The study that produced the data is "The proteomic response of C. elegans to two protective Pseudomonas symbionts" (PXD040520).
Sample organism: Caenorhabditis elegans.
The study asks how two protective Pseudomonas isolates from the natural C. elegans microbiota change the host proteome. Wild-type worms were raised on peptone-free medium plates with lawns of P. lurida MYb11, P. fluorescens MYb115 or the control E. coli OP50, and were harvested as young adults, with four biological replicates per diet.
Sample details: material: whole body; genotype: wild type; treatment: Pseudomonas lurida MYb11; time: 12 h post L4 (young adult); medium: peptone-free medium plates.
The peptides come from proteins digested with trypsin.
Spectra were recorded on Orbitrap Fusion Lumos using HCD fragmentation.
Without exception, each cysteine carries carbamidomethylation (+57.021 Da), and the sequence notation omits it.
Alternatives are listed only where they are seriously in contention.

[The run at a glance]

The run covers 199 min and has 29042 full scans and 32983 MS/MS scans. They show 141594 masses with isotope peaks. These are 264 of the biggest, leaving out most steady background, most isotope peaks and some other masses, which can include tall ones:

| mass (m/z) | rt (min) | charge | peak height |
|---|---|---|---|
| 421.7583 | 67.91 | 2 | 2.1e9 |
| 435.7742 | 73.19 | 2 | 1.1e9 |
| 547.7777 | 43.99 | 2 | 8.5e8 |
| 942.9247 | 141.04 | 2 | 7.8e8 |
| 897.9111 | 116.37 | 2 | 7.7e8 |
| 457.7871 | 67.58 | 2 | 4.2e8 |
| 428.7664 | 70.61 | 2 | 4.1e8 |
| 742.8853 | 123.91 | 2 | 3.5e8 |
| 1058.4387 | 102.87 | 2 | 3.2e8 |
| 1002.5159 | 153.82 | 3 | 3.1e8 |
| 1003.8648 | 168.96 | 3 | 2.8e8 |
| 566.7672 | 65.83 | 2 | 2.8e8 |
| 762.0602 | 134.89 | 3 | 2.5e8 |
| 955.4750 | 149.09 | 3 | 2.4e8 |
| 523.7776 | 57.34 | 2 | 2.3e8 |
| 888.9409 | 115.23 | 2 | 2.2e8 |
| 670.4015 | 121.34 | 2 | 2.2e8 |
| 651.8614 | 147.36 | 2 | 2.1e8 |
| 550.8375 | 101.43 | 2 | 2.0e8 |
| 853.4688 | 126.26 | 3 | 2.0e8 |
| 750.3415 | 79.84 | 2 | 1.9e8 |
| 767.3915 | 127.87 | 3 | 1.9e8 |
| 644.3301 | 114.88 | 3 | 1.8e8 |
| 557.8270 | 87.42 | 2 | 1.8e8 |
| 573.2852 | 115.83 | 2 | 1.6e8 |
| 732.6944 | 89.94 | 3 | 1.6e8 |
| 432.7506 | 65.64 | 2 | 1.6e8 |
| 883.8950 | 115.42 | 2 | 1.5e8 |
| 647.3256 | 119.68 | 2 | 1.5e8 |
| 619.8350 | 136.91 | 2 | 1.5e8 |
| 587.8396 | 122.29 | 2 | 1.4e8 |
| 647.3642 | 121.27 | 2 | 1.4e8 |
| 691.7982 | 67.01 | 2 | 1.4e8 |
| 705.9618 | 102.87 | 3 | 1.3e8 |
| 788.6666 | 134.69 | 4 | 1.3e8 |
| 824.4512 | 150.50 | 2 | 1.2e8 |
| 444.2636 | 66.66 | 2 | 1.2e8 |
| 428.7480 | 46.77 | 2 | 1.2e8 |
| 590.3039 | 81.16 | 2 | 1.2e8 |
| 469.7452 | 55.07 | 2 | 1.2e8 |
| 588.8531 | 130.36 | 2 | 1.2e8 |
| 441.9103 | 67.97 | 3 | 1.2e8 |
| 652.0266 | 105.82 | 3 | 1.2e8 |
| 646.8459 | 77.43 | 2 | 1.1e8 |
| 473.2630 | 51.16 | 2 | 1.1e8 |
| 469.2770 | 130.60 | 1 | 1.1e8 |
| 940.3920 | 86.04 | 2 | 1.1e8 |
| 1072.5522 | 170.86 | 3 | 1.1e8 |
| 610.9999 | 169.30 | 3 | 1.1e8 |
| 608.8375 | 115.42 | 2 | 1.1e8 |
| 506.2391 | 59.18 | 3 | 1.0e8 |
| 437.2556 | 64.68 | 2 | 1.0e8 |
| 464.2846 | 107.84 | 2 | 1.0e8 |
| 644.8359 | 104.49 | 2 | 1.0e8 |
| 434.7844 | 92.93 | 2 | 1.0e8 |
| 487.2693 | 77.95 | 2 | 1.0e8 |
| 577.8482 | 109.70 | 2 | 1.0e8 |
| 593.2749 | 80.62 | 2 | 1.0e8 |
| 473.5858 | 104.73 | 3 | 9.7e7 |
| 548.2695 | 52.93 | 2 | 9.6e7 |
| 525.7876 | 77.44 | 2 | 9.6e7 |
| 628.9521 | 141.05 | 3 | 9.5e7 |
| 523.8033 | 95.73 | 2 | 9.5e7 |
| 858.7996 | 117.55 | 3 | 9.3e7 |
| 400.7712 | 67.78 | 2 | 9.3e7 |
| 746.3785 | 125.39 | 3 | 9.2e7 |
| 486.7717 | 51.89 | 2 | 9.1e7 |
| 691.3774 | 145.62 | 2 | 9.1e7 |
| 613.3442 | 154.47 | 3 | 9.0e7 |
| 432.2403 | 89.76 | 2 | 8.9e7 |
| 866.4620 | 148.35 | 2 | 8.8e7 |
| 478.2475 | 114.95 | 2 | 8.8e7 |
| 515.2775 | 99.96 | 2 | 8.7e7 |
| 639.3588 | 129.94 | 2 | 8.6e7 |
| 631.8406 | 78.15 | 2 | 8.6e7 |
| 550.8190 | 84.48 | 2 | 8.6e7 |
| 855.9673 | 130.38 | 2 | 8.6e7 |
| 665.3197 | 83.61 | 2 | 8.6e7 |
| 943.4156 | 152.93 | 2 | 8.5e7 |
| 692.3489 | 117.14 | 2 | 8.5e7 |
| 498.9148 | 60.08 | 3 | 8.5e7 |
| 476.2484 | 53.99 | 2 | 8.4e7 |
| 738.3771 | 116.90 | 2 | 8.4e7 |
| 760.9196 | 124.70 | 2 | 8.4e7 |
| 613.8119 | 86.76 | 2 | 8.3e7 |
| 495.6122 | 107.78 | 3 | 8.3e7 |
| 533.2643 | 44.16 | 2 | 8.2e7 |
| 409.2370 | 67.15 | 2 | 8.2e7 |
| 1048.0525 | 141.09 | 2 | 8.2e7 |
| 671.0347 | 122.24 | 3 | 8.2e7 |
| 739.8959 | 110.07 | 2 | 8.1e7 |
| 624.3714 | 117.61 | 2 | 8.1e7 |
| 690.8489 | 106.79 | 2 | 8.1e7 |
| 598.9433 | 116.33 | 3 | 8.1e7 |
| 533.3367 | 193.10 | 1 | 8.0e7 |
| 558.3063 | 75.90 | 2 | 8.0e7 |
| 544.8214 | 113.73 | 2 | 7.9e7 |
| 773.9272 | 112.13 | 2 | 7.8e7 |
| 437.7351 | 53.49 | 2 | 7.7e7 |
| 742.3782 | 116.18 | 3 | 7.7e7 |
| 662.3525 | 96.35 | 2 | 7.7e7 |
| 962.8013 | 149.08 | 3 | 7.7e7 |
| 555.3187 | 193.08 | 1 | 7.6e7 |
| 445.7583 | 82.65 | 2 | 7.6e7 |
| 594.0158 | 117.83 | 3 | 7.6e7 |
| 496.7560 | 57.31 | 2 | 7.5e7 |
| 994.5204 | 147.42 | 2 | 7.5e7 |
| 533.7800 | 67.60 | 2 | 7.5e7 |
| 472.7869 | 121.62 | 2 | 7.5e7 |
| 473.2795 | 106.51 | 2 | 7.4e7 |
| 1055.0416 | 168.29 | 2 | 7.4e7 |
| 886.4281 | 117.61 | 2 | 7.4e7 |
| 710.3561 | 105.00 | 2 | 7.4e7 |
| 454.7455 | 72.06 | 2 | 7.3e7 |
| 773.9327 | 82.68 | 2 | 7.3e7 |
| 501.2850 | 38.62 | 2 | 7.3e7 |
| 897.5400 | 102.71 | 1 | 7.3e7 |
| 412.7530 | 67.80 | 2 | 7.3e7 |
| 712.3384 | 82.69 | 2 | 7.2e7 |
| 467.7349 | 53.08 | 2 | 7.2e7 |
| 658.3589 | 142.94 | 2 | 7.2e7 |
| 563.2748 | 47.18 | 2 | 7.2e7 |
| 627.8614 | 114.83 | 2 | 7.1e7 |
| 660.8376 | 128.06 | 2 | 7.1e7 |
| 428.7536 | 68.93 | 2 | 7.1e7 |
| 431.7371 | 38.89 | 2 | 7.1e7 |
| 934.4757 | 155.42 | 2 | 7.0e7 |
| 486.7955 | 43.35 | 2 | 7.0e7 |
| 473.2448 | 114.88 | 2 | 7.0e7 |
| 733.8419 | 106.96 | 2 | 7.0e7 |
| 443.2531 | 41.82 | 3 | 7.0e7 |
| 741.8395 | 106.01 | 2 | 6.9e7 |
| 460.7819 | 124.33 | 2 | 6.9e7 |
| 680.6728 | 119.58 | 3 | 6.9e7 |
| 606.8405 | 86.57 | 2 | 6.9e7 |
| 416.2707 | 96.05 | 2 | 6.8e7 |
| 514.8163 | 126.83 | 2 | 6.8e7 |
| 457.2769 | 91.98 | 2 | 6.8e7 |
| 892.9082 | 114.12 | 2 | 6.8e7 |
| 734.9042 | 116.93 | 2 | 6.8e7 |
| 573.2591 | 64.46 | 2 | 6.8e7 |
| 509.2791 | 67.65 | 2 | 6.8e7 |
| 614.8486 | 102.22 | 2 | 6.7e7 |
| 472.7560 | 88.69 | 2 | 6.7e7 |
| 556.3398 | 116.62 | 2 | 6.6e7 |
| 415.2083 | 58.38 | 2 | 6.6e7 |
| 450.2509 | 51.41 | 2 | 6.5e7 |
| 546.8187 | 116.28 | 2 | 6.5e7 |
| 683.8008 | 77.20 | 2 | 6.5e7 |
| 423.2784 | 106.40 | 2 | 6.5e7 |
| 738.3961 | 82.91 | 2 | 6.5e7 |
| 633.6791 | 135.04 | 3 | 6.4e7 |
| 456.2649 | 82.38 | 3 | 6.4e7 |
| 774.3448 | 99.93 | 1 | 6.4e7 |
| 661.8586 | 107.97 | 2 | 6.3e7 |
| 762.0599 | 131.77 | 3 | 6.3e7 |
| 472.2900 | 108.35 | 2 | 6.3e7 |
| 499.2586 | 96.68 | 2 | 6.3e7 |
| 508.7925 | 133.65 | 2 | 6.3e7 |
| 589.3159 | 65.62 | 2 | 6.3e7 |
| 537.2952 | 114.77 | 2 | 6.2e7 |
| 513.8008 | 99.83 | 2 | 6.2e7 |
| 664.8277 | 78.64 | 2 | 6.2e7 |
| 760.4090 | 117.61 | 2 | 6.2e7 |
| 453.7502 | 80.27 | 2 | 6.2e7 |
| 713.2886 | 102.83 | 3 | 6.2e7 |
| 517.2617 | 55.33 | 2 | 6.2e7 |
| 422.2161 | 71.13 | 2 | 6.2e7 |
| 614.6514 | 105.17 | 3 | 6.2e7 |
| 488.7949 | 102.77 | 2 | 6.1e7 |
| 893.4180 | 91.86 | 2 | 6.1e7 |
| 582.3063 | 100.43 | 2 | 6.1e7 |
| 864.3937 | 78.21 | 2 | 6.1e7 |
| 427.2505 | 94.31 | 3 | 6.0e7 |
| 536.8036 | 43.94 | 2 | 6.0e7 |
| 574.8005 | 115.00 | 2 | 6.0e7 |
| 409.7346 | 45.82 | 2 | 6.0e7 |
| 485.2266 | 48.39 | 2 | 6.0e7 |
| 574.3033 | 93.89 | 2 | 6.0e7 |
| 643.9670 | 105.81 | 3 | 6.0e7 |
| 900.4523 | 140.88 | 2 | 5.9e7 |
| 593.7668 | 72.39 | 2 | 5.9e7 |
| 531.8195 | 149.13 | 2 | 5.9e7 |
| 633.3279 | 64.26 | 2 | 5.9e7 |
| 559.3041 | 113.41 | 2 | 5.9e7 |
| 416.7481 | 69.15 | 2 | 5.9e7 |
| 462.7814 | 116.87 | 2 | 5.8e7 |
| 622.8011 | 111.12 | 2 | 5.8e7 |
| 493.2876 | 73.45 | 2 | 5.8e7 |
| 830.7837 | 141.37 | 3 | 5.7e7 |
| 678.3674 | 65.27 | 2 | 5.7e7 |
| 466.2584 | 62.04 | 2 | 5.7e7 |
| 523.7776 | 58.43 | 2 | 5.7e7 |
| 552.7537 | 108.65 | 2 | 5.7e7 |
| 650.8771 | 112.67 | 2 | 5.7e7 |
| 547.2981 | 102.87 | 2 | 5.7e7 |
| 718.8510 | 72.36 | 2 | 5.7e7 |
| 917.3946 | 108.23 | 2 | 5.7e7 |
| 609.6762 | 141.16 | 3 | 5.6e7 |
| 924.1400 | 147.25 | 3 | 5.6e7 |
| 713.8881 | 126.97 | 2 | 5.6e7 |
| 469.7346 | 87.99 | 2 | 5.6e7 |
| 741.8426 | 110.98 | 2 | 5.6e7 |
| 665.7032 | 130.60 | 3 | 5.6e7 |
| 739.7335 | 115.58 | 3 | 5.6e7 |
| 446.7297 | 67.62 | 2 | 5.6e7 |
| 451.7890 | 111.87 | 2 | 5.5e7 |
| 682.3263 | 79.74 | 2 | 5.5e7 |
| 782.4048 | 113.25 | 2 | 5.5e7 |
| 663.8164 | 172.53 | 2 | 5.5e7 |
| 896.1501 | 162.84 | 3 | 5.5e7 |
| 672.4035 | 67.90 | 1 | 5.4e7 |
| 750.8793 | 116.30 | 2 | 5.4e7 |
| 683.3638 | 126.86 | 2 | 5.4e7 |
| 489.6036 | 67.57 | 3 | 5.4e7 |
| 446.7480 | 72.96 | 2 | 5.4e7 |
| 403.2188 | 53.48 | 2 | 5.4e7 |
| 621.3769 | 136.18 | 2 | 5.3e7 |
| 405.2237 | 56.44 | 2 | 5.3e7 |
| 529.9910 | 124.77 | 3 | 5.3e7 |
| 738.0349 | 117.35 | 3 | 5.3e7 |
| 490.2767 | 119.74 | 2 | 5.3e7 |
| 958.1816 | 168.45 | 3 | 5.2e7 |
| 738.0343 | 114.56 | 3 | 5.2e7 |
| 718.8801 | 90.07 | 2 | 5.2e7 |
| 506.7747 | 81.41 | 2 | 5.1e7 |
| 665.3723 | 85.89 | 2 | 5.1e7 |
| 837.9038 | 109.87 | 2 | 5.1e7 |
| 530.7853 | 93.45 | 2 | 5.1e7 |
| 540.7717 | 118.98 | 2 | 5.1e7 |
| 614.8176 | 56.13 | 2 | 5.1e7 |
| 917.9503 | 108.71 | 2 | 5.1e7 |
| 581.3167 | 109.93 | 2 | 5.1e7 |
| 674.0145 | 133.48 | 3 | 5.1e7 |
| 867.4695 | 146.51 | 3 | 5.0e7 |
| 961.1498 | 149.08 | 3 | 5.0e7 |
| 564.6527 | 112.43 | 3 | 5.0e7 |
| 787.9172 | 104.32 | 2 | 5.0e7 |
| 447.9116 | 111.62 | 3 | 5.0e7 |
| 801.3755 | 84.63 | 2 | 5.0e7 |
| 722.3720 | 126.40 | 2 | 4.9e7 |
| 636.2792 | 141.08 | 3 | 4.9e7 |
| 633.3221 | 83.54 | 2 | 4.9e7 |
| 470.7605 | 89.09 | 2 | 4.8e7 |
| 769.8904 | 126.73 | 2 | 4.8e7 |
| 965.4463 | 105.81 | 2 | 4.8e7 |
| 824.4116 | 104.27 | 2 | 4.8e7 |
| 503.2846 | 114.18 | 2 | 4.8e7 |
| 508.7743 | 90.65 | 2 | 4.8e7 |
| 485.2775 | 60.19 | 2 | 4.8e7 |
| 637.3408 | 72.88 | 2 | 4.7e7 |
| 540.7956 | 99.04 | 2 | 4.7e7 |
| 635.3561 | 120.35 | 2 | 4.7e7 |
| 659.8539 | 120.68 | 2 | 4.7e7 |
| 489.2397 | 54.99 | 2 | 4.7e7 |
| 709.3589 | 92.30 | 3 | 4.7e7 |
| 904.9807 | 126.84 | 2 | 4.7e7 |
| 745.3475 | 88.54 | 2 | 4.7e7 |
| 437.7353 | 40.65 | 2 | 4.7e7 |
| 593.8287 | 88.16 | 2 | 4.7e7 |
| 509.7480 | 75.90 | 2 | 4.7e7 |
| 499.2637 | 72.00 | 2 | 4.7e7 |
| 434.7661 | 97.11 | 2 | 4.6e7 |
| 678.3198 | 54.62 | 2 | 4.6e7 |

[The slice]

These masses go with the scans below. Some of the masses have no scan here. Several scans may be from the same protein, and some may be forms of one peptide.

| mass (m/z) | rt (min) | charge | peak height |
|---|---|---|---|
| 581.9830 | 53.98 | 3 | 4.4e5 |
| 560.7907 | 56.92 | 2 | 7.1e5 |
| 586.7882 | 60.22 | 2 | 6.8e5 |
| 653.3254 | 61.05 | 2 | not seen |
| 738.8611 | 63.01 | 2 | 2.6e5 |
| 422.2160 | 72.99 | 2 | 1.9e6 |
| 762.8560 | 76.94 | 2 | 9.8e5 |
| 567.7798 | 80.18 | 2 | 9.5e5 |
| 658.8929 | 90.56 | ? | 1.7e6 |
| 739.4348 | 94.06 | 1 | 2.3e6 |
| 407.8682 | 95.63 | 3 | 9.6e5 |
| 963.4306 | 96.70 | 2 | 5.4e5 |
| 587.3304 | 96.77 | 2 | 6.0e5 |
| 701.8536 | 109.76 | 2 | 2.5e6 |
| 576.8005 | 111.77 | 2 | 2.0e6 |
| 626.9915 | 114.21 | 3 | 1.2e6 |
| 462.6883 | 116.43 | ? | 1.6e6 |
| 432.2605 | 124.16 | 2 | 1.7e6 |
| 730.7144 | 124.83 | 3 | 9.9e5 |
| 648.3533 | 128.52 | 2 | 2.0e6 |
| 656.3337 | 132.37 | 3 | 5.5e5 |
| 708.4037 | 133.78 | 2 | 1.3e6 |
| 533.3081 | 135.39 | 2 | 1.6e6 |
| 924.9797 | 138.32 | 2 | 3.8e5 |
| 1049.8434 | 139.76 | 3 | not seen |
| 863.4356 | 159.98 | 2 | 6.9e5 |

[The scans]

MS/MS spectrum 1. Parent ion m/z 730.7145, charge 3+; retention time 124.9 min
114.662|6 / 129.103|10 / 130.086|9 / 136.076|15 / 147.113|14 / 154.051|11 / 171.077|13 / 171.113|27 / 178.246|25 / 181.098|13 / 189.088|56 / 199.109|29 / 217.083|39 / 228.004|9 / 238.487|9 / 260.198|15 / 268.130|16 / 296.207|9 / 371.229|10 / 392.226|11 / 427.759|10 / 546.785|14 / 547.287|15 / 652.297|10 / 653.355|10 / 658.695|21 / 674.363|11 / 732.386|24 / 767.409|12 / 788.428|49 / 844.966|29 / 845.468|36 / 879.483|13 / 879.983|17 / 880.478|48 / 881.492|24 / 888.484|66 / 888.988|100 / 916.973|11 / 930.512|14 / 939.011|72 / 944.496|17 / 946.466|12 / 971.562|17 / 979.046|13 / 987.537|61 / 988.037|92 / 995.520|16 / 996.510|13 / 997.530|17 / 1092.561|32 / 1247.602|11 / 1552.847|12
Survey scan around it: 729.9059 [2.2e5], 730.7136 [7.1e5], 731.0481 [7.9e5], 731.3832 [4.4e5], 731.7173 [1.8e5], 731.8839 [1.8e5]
What each peak is: 147.11 (y1 +K) | 260.20 (y2 +I) | 653.36 (y5 +TEY) | 880.48 (y8 +GGI) | 995.52 (y9 +N[Deamidated]) | 1092.56 (y10 +P) | 546.79 (y10^2) | 674.36 (y12^2 +RV) | 788.43 (y14^2 +ID) | 844.97 (y15^2 +L) | 888.48 (y16^2 +S) | 939.01 (y17^2 +T) | 987.54 (y18^2 +P) | 658.70 (y18^3) | 217.08 (b2 +SE) | 129.10 (y1-18) | 130.09 (y1-17) | 879.48 (y16-18^2) | 879.98 (y16-17^2) | 189.09 (a2) | 171.11 (int. GI) | 181.10 (int. PT-18) | 199.11 (int. PT) | 136.08 (imm(Y)) | 547.29 (y10^2+i) | 845.47 (y15^2+i) | 888.99 (y16^2+i) | 988.04 (y18^2+i)
Proposed peptide: SEPTSLIDRVPN[Deamidated]GGITEYIK (0.99)

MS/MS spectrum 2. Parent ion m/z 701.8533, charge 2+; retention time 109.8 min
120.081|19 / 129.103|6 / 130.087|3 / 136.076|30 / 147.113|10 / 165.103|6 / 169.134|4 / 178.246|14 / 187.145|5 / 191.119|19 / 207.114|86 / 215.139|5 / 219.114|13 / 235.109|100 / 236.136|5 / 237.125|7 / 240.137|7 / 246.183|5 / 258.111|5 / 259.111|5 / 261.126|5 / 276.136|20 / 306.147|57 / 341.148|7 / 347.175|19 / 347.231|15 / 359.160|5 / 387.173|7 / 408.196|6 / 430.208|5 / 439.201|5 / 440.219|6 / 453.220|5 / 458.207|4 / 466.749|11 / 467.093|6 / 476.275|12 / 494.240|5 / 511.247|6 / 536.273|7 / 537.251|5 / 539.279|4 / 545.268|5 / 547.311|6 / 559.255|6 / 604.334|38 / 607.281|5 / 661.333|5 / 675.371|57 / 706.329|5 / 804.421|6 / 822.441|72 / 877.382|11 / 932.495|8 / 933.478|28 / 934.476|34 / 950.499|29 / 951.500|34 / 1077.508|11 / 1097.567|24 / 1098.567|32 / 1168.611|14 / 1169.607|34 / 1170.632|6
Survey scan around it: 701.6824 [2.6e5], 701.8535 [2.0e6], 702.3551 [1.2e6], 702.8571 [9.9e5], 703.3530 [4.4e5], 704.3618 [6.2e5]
What each peak is: 147.11 (y1 +K) | 246.18 (y2 +V) | 347.23 (y3 +T) | 476.28 (y4 +E) | 547.31 (y5 +A) | 604.33 (y6 +G) | 675.37 (y7 +A) | 822.44 (y8 +F) | 950.50 (y9 +Q) | 1097.57 (y10 +F) | 1168.61 (y11 +A) | 235.11 (b2 +AY) | 306.15 (b3 +A) | 453.22 (b4 +F) | 129.10 (y1-18) | 130.09 (y1-17) | 932.50 (y9-18) | 933.48 (y9-17) | 466.75 (y9-18^2) | 207.11 (a2) | 191.12 (int. AF-28) | 219.11 (int. AF) | 258.11 (int. GAE) | 276.14 (int. FQ) | 347.18 (int. AFQ) | 359.16 (int. GAET) | 494.24 (int. AFQF) | 120.08 (imm(F)) | 136.08 (imm(Y)) | 951.50 (y9+i) | 1098.57 (y10+i)
Proposed peptide: AYAFQFAGAETVK (0.99)

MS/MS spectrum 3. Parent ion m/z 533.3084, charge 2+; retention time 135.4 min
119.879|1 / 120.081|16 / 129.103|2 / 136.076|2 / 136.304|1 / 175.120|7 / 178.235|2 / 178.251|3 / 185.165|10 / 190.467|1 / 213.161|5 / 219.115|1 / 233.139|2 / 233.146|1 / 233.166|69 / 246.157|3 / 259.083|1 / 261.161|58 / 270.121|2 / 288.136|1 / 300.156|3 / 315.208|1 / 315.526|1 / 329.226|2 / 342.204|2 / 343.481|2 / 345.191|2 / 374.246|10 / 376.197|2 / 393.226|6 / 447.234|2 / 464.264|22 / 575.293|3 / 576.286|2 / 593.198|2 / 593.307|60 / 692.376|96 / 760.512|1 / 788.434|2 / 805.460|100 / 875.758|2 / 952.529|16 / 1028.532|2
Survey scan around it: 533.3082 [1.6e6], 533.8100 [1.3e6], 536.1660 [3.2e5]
What each peak is: 175.12 (y1 +R) | 246.16 (y2 +A) | 393.23 (y3 +F) | 464.26 (y4 +A) | 593.31 (y5 +E) | 692.38 (y6 +V) | 805.46 (y7 +I) | 952.53 (y8 +F) | 261.16 (b2 +LF) | 374.25 (b3 +I) | 376.20 (y3-17) | 447.23 (y4-17) | 575.29 (y5-18) | 576.29 (y5-17) | 788.43 (y7-17) | 233.17 (a2) | 185.17 (int. IV-28) | 213.16 (int. IV) | 219.12 (int. AF) | 300.16 (int. VEA) | 342.20 (int. IVE) | 120.08 (imm(F))
Proposed peptide: LFIVEAFAR (0.99)

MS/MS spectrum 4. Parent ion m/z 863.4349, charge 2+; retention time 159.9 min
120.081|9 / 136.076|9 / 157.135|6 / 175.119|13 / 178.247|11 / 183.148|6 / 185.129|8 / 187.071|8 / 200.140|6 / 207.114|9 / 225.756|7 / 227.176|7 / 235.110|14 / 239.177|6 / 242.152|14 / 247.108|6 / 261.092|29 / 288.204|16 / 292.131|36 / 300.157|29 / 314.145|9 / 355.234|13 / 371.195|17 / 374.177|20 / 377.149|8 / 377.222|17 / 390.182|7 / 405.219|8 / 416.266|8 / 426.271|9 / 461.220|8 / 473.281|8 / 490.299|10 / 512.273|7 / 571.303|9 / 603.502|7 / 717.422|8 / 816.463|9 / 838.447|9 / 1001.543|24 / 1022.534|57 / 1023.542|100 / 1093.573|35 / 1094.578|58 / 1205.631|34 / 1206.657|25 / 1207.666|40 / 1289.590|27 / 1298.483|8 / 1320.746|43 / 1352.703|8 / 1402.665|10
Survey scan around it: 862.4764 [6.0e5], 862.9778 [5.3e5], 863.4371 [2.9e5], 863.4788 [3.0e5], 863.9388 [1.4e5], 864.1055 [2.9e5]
What each peak is: 175.12 (y1 +R) | 288.20 (y2 +I) | 416.27 (y3 +Q) | 816.46 (y7) | 1001.54 (y9 +GQ) | 1205.63 (y11 +GF) | 1352.70 (y12 +F) | 261.09 (b2 +[Acetyl]-AM[Oxidation]) | 374.18 (b3 +L) | 120.08 (imm(F))
Proposed peptide: [Acetyl]-AM[Oxidation]LFGFGQSAEIQIR (0.99)

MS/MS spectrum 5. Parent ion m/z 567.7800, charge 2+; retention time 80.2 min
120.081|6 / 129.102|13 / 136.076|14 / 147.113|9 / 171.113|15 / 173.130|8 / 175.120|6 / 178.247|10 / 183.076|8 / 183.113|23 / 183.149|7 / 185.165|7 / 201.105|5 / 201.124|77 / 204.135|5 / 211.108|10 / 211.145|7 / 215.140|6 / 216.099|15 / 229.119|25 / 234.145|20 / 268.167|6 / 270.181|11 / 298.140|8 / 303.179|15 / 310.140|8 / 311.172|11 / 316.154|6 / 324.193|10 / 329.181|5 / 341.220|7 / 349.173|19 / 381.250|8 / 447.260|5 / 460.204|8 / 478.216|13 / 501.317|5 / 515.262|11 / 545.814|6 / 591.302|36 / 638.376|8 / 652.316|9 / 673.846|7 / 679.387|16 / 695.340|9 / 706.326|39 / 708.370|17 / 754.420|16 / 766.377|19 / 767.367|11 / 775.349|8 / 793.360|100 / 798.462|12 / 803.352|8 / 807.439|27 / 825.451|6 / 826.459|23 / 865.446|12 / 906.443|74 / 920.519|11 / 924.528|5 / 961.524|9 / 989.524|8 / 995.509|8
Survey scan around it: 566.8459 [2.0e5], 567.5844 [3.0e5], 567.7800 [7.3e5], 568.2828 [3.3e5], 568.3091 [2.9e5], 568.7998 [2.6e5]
What each peak is: 147.11 (y1 +K) | 234.15 (y2 +S) | 349.17 (y3 +D) | 478.22 (y4 +E) | 591.30 (y5 +L) | 706.33 (y6 +D) | 793.36 (y7 +S) | 906.44 (y8 +L) | 229.12 (b2 +EV) | 129.10 (y1-18) | 460.20 (y4-18) | 775.35 (y7-18) | 211.11 (b2-18) | 324.19 (b3-18) | 201.12 (a2)
Proposed peptide: EVLSDLEDSK (0.99)

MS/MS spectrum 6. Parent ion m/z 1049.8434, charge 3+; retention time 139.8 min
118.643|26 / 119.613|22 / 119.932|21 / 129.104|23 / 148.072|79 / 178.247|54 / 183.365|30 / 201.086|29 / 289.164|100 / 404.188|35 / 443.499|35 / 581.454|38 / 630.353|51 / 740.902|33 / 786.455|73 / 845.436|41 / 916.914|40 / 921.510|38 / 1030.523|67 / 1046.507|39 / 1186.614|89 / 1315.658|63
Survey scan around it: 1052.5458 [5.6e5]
What each peak is: 289.16 (y2 +NR) | 404.19 (y3 +D) | 786.46 (y7) | 1030.52 (y9 +ED) | 1186.61 (y11 +GV) | 1315.66 (y12 +E)
Proposed peptide: GTAFVHFSTPIEASNCIEGVEDGVIIDNR (0.90)

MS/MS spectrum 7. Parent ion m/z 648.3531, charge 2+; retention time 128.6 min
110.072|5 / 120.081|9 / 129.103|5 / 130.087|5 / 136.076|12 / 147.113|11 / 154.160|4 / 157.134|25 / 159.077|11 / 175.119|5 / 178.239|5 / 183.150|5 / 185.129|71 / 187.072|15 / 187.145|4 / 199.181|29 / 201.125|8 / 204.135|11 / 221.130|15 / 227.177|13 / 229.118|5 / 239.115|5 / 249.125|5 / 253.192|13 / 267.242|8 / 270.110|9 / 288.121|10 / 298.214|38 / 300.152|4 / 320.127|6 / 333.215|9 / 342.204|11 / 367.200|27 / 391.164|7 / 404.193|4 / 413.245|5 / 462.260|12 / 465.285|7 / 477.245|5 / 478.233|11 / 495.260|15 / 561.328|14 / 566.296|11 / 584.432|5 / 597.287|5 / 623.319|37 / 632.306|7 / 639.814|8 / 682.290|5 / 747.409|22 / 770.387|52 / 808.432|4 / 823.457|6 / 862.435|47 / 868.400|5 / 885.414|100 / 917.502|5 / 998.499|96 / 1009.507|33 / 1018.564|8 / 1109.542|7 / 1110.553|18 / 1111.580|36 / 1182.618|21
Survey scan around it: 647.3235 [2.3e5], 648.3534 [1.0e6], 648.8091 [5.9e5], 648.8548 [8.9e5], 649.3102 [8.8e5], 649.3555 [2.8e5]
What each peak is: 147.11 (y1 +K) | 204.14 (y2 +G) | 367.20 (y3 +Y) | 495.26 (y4 +Q) | 566.30 (y5 +A) | 623.32 (y6 +G) | 770.39 (y7 +F) | 885.41 (y8 +D) | 998.50 (y9 +L) | 1111.58 (y10 +I) | 1182.62 (y11 +A) | 185.13 (b2 +IA) | 298.21 (b3 +I) | 129.10 (y1-18) | 130.09 (y1-17) | 477.25 (y4-18) | 478.23 (y4-17) | 157.13 (a2) | 199.18 (int. IL-28) | 201.13 (int. LD-28) | 227.18 (int. IL) | 229.12 (int. LD) | 320.13 (int. DFG) | 342.20 (int. ILD) | 391.16 (int. DFGA) | 404.19 (int. FGAQ) | 120.08 (imm(F)) | 136.08 (imm(Y))
Proposed peptide: IAILDFGAQYGK (0.99)
Apparently also in the isolation window: DATFDWVESVK, charge 2, m/z 648.81; its peaks: 187.07 (b2) | 288.12 (b3) | 333.22 (y3) | 462.26 (y4) | 561.33 (y5) | 747.41 (y6) | 862.44 (y7) | 1009.51 (y8) | 1110.55 (y9)

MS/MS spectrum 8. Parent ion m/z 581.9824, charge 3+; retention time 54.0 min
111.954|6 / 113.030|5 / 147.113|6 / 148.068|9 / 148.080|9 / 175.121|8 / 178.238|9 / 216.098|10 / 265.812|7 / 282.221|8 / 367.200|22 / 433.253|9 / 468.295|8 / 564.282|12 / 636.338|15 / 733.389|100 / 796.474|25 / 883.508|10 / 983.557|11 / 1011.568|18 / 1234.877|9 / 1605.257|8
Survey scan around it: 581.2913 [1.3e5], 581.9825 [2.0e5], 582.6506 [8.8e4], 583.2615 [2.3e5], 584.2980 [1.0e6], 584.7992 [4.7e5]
What each peak is: 175.12 (y1 +R) | 636.34 (y6) | 733.39 (y7 +P) | 367.20 (y7^2) | 468.30 (b4) | 796.47 (b7 +ISQ) | 883.51 (b8 +S) | 1011.57 (b9 +Q) | 433.25 (b8-18^2) | 216.10 (int. SQ)
Proposed peptide: RPLTISQSQPTASTTR (0.90)

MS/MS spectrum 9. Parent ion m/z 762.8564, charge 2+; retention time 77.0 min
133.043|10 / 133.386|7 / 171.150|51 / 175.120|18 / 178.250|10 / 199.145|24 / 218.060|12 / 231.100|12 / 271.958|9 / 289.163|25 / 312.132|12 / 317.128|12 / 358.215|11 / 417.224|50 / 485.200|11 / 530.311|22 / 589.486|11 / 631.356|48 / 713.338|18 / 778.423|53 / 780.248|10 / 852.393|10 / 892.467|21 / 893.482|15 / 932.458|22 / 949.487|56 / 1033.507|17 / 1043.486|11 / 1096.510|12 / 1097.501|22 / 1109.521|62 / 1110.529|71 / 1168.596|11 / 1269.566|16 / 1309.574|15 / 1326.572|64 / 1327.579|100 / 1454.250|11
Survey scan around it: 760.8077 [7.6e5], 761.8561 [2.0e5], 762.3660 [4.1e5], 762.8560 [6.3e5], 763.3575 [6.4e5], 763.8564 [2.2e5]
What each peak is: 175.12 (y1 +R) | 289.16 (y2 +N) | 417.22 (y3 +Q) | 530.31 (y4 +I) | 631.36 (y5 +T) | 778.42 (y6 +F) | 892.47 (y7 +N) | 949.49 (y8 +G) | 1109.52 (y9 +C) | 1269.57 (y10 +C) | 1326.57 (y11 +G) | 199.15 (b2 +VV) | 932.46 (y8-17) | 171.15 (a2) | 218.06 (int. GC) | 317.13 (int. VGC) | 133.04 (imm(C(cam))) | 1110.53 (y9+i) | 1327.58 (y11+i)
Proposed peptide: VVGCCGNFTIQNR (0.99)

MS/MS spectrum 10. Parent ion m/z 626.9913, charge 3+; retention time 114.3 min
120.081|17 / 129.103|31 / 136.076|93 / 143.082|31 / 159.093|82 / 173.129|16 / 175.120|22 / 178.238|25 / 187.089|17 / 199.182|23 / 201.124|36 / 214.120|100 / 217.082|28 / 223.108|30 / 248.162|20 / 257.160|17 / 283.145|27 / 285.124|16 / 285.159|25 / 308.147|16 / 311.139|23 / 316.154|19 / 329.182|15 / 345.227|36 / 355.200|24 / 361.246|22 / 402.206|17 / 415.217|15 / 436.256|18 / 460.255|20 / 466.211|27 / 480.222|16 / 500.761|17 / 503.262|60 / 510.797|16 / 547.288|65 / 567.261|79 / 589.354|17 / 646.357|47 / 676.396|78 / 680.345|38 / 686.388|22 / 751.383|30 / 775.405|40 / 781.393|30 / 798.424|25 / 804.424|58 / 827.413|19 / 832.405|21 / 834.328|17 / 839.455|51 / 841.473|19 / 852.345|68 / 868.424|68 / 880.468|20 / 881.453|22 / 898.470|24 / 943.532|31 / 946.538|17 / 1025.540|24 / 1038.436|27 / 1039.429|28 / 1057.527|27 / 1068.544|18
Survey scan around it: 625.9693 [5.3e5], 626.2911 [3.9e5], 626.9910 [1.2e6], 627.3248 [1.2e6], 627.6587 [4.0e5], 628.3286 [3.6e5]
What each peak is: 175.12 (y1 +R) | 466.21 (y4 +SGM[Oxidation]) | 567.26 (y5 +T) | 680.35 (y6 +L) | 781.39 (y7 +T) | 868.42 (y8 +S) | 1068.54 (y10 +SI) | 143.08 (b2 +AA) | 214.12 (b3 +A) | 285.16 (b4 +A) | 898.47 (b10) | 503.26 (y5-64) | 804.42 (y8-64) | 257.16 (a4) | 329.18 (int. ISQ)
Proposed peptide: AAAAPTISQSISTLTSGM[Oxidation]R (0.99)

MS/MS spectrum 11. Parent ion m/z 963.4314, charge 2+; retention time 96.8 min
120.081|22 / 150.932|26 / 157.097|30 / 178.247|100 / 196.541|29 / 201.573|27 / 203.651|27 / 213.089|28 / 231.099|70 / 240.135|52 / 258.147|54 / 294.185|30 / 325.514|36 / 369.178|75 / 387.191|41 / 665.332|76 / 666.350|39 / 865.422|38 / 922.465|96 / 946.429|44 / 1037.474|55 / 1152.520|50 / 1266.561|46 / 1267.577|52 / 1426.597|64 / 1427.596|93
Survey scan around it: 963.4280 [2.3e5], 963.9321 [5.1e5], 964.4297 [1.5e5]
What each peak is: 294.19 (y2 +FK) | 665.33 (y5 +DQQ) | 922.47 (y8 +GSI) | 1037.47 (y9 +D) | 1152.52 (y10 +D) | 1266.56 (y11 +N) | 1426.60 (y12 +C) | 157.10 (b2 +GV) | 258.15 (b3 +T) | 387.19 (b4 +E) | 240.14 (b3-18) | 369.18 (b4-18) | 213.09 (int. TE-18) | 231.10 (int. TE) | 120.08 (imm(F)) | 1427.60 (y12+i)
Proposed peptide: GVTEICNDDGSIDQQFK (0.99)

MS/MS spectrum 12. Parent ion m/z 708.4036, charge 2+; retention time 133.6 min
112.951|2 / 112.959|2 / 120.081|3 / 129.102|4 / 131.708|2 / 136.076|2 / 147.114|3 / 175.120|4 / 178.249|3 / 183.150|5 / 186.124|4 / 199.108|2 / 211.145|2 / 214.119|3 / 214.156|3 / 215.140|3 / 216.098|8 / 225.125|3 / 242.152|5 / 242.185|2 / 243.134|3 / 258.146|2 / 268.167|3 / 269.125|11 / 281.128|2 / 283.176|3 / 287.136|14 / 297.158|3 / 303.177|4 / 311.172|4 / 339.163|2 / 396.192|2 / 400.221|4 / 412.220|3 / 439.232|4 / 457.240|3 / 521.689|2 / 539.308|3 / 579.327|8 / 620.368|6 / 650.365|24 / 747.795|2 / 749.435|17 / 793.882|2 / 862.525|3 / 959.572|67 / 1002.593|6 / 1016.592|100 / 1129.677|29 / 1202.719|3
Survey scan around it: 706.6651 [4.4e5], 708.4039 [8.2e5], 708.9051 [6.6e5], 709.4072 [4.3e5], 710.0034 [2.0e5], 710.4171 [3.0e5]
What each peak is: 175.12 (y1 +R) | 303.18 (y3 +GA) | 579.33 (y5 +YL) | 650.37 (y6 +A) | 749.44 (y7 +V) | 862.53 (y8 +L) | 959.57 (y9 +P) | 1016.59 (y10 +G) | 1129.68 (y11 +L) | 287.14 (b3 +ASQ) | 400.22 (b4 +L) | 457.24 (b5 +G) | 269.13 (b3-18) | 439.23 (b5-18) | 183.15 (int. PL-28) | 211.15 (int. PL) | 214.16 (int. QL-28) | 216.10 (int. SQ) | 242.15 (int. QL) | 268.17 (int. LGP) | 136.08 (imm(Y))
Proposed peptide: ASQLGPLVAYLGAR (0.99)

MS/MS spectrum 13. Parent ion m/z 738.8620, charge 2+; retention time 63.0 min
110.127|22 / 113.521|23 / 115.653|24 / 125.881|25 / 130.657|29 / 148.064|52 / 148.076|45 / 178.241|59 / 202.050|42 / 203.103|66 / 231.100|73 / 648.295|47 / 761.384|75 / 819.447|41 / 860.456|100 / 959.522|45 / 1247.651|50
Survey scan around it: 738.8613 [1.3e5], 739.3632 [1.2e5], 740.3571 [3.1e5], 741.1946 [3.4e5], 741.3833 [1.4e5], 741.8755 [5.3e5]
What each peak is: 648.30 (y6) | 761.38 (y7 +L) | 860.46 (y8 +V) | 959.52 (y9 +V) | 231.10 (b2 +TE) | 203.10 (a2)
Proposed peptide: TEADTVVLNNN[Deamidated]GTK (0.55) or TEADTVVLNN[Deamidated]NGTK (0.15) or TEADTVVLN[Deamidated]NNGTK (0.15)

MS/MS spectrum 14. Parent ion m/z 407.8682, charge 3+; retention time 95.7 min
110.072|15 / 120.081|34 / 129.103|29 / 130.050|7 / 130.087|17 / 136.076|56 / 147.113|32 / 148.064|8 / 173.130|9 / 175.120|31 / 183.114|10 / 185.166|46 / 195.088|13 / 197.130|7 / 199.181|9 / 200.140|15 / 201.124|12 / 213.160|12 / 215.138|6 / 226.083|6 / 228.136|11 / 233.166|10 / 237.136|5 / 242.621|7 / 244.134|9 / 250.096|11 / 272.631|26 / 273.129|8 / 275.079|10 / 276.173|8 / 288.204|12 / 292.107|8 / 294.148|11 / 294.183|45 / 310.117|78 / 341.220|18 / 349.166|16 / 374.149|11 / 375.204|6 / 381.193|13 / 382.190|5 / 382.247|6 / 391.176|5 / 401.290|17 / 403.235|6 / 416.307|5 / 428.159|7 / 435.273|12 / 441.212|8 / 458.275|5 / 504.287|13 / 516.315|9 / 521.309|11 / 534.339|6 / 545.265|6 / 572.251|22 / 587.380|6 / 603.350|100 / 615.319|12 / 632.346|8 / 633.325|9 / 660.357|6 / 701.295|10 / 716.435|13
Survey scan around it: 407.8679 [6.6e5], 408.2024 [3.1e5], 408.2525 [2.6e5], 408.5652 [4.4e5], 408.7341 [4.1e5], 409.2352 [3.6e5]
What each peak is: 147.11 (y1 +K) | 294.18 (y2 +F) | 521.31 (y4 +NL) | 310.12 (b3 +DGH) | 572.25 (b5 +VY) | 701.30 (b6 +E) | 129.10 (y1-18) | 130.09 (y1-17) | 276.17 (y2-18) | 504.29 (y4-17) | 632.35 (y5-18) | 633.33 (y5-17) | 292.11 (b3-18) | 391.18 (b4-18) | 375.20 (int. NLF) | 110.07 (imm(H)) | 120.08 (imm(F)) | 136.08 (imm(Y))
Proposed peptide: DGHVYENLFK (0.99)
Apparently also in the isolation window: VLSILDR, charge 2, m/z 408.25; its peaks: 175.12 (y1) | 213.16 (b2) | 403.24 (y3) | 516.32 (y4) | 603.35 (y5) | 716.44 (y6)

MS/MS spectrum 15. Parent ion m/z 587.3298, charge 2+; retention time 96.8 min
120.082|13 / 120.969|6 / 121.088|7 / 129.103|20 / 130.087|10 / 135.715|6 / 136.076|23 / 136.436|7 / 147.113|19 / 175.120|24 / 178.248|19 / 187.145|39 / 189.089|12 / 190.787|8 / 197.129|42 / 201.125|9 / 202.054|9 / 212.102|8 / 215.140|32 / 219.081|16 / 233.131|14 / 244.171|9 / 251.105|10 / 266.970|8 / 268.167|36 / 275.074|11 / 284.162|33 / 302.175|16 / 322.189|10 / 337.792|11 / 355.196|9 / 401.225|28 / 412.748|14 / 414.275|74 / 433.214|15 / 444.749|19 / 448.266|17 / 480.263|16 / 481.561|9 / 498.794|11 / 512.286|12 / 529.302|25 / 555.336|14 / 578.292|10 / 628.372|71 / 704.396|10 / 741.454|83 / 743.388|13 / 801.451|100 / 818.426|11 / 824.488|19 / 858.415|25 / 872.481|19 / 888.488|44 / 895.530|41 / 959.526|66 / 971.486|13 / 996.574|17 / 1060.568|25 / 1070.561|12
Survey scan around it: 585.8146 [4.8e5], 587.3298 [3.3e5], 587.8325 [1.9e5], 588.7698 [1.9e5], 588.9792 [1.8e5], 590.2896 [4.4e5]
What each peak is: 147.11 (y1 +K) | 414.28 (y4 +GPL) | 529.30 (y5 +D) | 628.37 (y6 +V) | 741.45 (y7 +I) | 888.49 (y8 +M[Oxidation]) | 444.75 (y8^2) | 959.53 (y9 +A) | 480.26 (y9^2) | 1060.57 (y10 +T) | 215.14 (b2 +LT) | 433.21 (b4 +AM[Oxidation]) | 129.10 (y1-18) | 130.09 (y1-17) | 824.49 (y8-64) | 412.75 (y8-64^2) | 895.53 (y9-64) | 448.27 (y9-64^2) | 996.57 (y10-64) | 197.13 (b2-18) | 268.17 (b3-18) | 187.15 (a2) | 555.34 (precursor-64^2) | 219.08 (int. AM[Oxidation])
Proposed peptide: LTAM[Oxidation]IVDGPLK (0.99)

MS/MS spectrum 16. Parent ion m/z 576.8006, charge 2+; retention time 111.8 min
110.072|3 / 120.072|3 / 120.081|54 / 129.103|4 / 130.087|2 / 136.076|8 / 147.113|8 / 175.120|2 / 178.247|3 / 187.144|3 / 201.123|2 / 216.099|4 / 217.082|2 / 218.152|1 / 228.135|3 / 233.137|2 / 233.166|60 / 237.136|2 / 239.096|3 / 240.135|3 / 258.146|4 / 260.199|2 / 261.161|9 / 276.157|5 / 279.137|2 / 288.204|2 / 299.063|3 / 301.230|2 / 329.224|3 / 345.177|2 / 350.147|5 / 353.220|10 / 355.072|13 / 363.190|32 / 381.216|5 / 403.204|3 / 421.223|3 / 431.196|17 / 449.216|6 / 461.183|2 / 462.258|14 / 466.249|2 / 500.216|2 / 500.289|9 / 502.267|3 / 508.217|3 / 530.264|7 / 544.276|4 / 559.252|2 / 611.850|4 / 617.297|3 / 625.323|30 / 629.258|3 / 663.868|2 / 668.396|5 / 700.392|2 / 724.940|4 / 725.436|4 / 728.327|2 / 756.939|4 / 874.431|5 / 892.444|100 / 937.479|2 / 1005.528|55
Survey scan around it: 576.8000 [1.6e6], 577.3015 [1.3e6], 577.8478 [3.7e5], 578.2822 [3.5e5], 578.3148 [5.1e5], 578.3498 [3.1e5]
What each peak is: nothing assigned
Proposed peptide: no peptide assigned

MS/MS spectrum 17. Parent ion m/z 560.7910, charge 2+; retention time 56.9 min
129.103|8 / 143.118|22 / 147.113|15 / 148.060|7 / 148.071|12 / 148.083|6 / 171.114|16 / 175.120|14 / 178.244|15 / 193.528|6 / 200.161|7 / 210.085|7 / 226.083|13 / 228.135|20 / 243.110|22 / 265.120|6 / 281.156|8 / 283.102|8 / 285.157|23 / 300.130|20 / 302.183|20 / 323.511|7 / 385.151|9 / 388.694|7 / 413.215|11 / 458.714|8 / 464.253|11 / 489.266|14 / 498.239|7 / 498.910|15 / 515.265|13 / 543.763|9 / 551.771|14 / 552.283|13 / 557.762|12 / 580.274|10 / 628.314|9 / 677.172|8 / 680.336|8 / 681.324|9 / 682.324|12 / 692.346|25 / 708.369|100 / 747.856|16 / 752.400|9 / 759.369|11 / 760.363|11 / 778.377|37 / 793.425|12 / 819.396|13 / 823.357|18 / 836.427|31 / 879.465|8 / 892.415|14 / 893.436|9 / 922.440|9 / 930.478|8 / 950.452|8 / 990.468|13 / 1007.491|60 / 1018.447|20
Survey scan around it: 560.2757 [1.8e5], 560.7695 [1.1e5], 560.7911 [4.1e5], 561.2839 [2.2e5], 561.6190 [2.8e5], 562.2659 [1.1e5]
What each peak is: 175.12 (y1 +R) | 464.25 (y4 +STT) | 281.16 (y5^2 +P) | 708.37 (y6 +F) | 836.43 (y7 +Q) | 1007.49 (y9 +GN) | 171.11 (b2 +IG) | 285.16 (b3 +N) | 413.22 (b4 +Q) | 819.40 (y7-17) | 990.47 (y9-17) | 143.12 (a2) | 552.28 (precursor-17^2) | 300.13 (int. GNQ)
Proposed peptide: IGNQFPSTTR (0.99)

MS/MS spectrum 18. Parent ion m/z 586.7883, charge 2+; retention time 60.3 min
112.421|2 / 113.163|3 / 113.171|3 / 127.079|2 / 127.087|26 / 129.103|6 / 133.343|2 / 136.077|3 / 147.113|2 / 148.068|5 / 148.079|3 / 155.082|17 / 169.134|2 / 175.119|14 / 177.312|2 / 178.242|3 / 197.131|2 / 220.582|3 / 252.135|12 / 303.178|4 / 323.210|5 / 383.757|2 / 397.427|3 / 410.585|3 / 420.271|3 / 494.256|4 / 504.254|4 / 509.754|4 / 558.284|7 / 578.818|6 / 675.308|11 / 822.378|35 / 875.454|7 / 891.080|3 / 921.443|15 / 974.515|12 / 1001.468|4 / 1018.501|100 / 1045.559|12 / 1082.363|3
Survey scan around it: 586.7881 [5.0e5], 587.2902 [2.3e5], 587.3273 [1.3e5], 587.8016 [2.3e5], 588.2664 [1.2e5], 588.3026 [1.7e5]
What each peak is: 175.12 (y1 +R) | 675.31 (y5) | 822.38 (y6 +F) | 921.44 (y7 +V) | 1018.50 (y8 +P) | 509.75 (y8^2) | 558.28 (y9^2 +P) | 155.08 (b2 +GP) | 252.14 (b3 +P) | 1001.47 (y8-17) | 127.09 (a2) | 169.13 (int. PV-28) | 197.13 (int. PV)
Proposed peptide: GPPVFNEQER (0.99)

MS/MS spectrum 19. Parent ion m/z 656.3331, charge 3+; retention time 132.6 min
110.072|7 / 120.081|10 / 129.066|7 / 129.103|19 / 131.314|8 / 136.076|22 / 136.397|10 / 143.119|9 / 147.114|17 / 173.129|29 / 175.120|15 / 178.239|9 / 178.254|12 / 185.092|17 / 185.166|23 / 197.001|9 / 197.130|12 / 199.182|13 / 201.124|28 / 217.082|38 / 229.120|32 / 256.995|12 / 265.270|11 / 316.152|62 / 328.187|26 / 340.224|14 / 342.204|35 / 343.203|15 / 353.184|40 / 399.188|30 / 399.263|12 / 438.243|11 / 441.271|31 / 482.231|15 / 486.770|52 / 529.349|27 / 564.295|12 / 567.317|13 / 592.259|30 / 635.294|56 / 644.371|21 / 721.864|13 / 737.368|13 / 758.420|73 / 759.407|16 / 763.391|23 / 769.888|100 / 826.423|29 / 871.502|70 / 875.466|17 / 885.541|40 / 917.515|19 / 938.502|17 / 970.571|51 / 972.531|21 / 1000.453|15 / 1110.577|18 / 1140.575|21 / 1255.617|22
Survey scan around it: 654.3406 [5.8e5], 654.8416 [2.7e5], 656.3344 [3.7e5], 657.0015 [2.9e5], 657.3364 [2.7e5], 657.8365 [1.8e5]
What each peak is: 147.11 (y1 +K) | 635.29 (y5) | 763.39 (y6 +K) | 1140.58 (y9 +TYL) | 1255.62 (y10 +D) | 769.89 (y13^2 +PSV) | 826.42 (y14^2 +L) | 217.08 (b2 +TD) | 316.15 (b3 +V) | 129.10 (y1-18) | 328.19 (int. DVL) | 399.19 (int. PSVD) | 136.08 (imm(Y))
Proposed peptide: TDVLPSVDTYLKPMMEK (0.99)

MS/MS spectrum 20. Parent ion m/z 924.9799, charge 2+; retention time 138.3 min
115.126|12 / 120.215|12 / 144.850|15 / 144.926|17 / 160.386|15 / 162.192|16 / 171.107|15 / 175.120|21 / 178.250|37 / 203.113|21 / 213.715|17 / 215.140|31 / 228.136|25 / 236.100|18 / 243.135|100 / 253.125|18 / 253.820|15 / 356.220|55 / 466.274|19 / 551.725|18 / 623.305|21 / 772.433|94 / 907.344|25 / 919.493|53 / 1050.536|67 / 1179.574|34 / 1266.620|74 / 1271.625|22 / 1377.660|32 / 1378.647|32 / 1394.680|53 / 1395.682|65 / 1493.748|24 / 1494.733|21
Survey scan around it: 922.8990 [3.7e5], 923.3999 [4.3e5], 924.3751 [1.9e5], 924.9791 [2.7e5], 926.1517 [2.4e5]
What each peak is: 175.12 (y1 +R) | 772.43 (y7) | 1050.54 (y9 +MF) | 1266.62 (y11 +SE) | 1394.68 (y12 +Q) | 1493.75 (y13 +V) | 243.14 (b2 +EL) | 356.22 (b3 +L) | 1377.66 (y12-17) | 215.14 (a2) | 228.14 (int. VQ) | 1395.68 (y12+i)
Proposed peptide: ELLVQSEMFPLNTTAR (0.99)

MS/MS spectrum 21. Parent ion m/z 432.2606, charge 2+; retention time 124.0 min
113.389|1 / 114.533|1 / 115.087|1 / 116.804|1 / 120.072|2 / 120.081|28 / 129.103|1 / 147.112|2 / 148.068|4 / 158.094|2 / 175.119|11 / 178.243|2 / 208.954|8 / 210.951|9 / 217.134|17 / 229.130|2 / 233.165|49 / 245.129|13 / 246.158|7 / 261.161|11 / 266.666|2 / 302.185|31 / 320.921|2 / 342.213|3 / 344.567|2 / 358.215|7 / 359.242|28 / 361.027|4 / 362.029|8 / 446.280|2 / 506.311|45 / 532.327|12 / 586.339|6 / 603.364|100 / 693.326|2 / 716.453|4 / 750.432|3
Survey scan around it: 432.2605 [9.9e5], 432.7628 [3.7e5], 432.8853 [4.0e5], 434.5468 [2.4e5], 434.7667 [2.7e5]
What each peak is: 175.12 (y1 +R) | 246.16 (y2 +A) | 359.24 (y3 +I) | 506.31 (y4 +F) | 603.36 (y5 +P) | 302.19 (y5^2) | 750.43 (y6 +F) | 261.16 (b2 +LF) | 358.22 (b3 +P) | 158.09 (y1-17) | 229.13 (y2-17) | 342.21 (y3-17) | 586.34 (y5-17) | 233.17 (a2) | 217.13 (int. FP-28) | 245.13 (int. FP) | 120.08 (imm(F))
Proposed peptide: LFPFIAR (0.99)

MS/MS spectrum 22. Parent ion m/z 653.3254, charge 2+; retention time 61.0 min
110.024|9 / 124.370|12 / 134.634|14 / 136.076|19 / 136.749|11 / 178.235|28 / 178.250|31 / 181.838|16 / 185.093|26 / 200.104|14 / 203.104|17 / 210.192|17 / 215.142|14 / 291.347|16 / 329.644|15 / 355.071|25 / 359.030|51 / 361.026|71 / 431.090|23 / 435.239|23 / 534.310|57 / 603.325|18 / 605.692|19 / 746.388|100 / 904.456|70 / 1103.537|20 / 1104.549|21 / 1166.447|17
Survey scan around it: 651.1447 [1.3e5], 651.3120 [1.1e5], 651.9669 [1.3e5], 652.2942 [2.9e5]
What each peak is: 435.24 (y3 +PYR) | 534.31 (y4 +V) | 746.39 (y6 +PD) | 904.46 (y8 +GT) | 1103.54 (y10 +AQ) | 203.10 (b2 +TT) | 185.09 (b2-18) | 200.10 (int. AQ) | 136.08 (imm(Y)) | 1104.55 (y10+i)
Proposed peptide: TTAQGTPDVPYR (0.90)

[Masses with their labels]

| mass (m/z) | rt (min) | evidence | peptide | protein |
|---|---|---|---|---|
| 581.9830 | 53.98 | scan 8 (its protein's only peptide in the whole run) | RPLTISQSQPTASTTR | Carbohydrate kinase PfkB domain-containing protein (Q22721) (rests on one peptide) |
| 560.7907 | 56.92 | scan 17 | IGNQFPSTTR | ampd-1 |
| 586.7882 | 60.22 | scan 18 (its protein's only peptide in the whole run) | GPPVFNEQER | pcyt-2.1 (rests on one peptide) |
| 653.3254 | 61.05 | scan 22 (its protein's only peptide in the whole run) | TTAQGTPDVPYR | MFS domain-containing protein (Q21312) (rests on one peptide) |
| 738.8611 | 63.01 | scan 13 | TEADTVVLNNN[Deamidated]GTK (site uncertain) | ampd-1 |
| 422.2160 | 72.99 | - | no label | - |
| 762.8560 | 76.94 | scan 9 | VVGCCGNFTIQNR | gmps-1 |
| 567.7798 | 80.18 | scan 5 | EVLSDLEDSK | ampd-1 |
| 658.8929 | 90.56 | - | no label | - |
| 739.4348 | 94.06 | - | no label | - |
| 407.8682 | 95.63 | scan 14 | DGHVYENLFK | acox-1.1 (or a close relative) |
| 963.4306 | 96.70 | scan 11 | GVTEICNDDGSIDQQFK | ampd-1 |
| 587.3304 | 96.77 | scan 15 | LTAM[Oxidation]IVDGPLK | ampd-1 |
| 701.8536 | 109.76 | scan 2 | AYAFQFAGAETVK | acox-1.1 |
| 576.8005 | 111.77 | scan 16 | no label | - |
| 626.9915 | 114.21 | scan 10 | AAAAPTISQSISTLTSGM[Oxidation]R | Sigma non-opioid intracellular receptor 1 (O02109) |
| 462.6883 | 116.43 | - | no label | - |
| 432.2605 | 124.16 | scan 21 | LFPFIAR | acox-1.1 |
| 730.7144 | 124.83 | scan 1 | SEPTSLIDRVPN[Deamidated]GGITEYIK | acox-1.1 |
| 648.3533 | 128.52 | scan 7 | IAILDFGAQYGK | gmps-1 |
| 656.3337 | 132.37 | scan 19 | TDVLPSVDTYLKPMMEK | acox-1.1 |
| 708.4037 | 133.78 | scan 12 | ASQLGPLVAYLGAR | acox-1.1 |
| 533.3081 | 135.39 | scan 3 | LFIVEAFAR | acox-1.1 |
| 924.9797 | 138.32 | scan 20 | ELLVQSEMFPLNTTAR | gmps-1 |
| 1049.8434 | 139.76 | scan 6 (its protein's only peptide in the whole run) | GTAFVHFSTPIEASNCIEGVEDGVIIDNR | rbm-28 (rests on one peptide) |
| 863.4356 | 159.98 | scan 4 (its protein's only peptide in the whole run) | [Acetyl]-AM[Oxidation]LFGFGQSAEIQIR | vps-26 (rests on one peptide) |

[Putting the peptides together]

- Scans 1, 2, 3, 12, 14, 19 and 21: 7 peptides of Acyl-coenzyme A oxidase acox-1.1 (acox-1.1, O62140). These scans cover residues 344-363, 460-493, 541-549, 633-642 and 652-668 of its 674 residues. 1 of the peptides could also come from a close relative.
- Scans 5, 11, 13, 15 and 17: 5 peptides of AMP deaminase (ampd-1, A0A2C9C377). These scans cover residues 335-344, 415-431, 447-457, 525-538 and 609-618 of its 948 residues.
- Scans 7, 9 and 20: 3 peptides of Probable GMP synthase [glutamine-hydrolyzing] (gmps-1, Q09580). These scans cover residues 61-72, 80-95 and 246-258 of its 745 residues.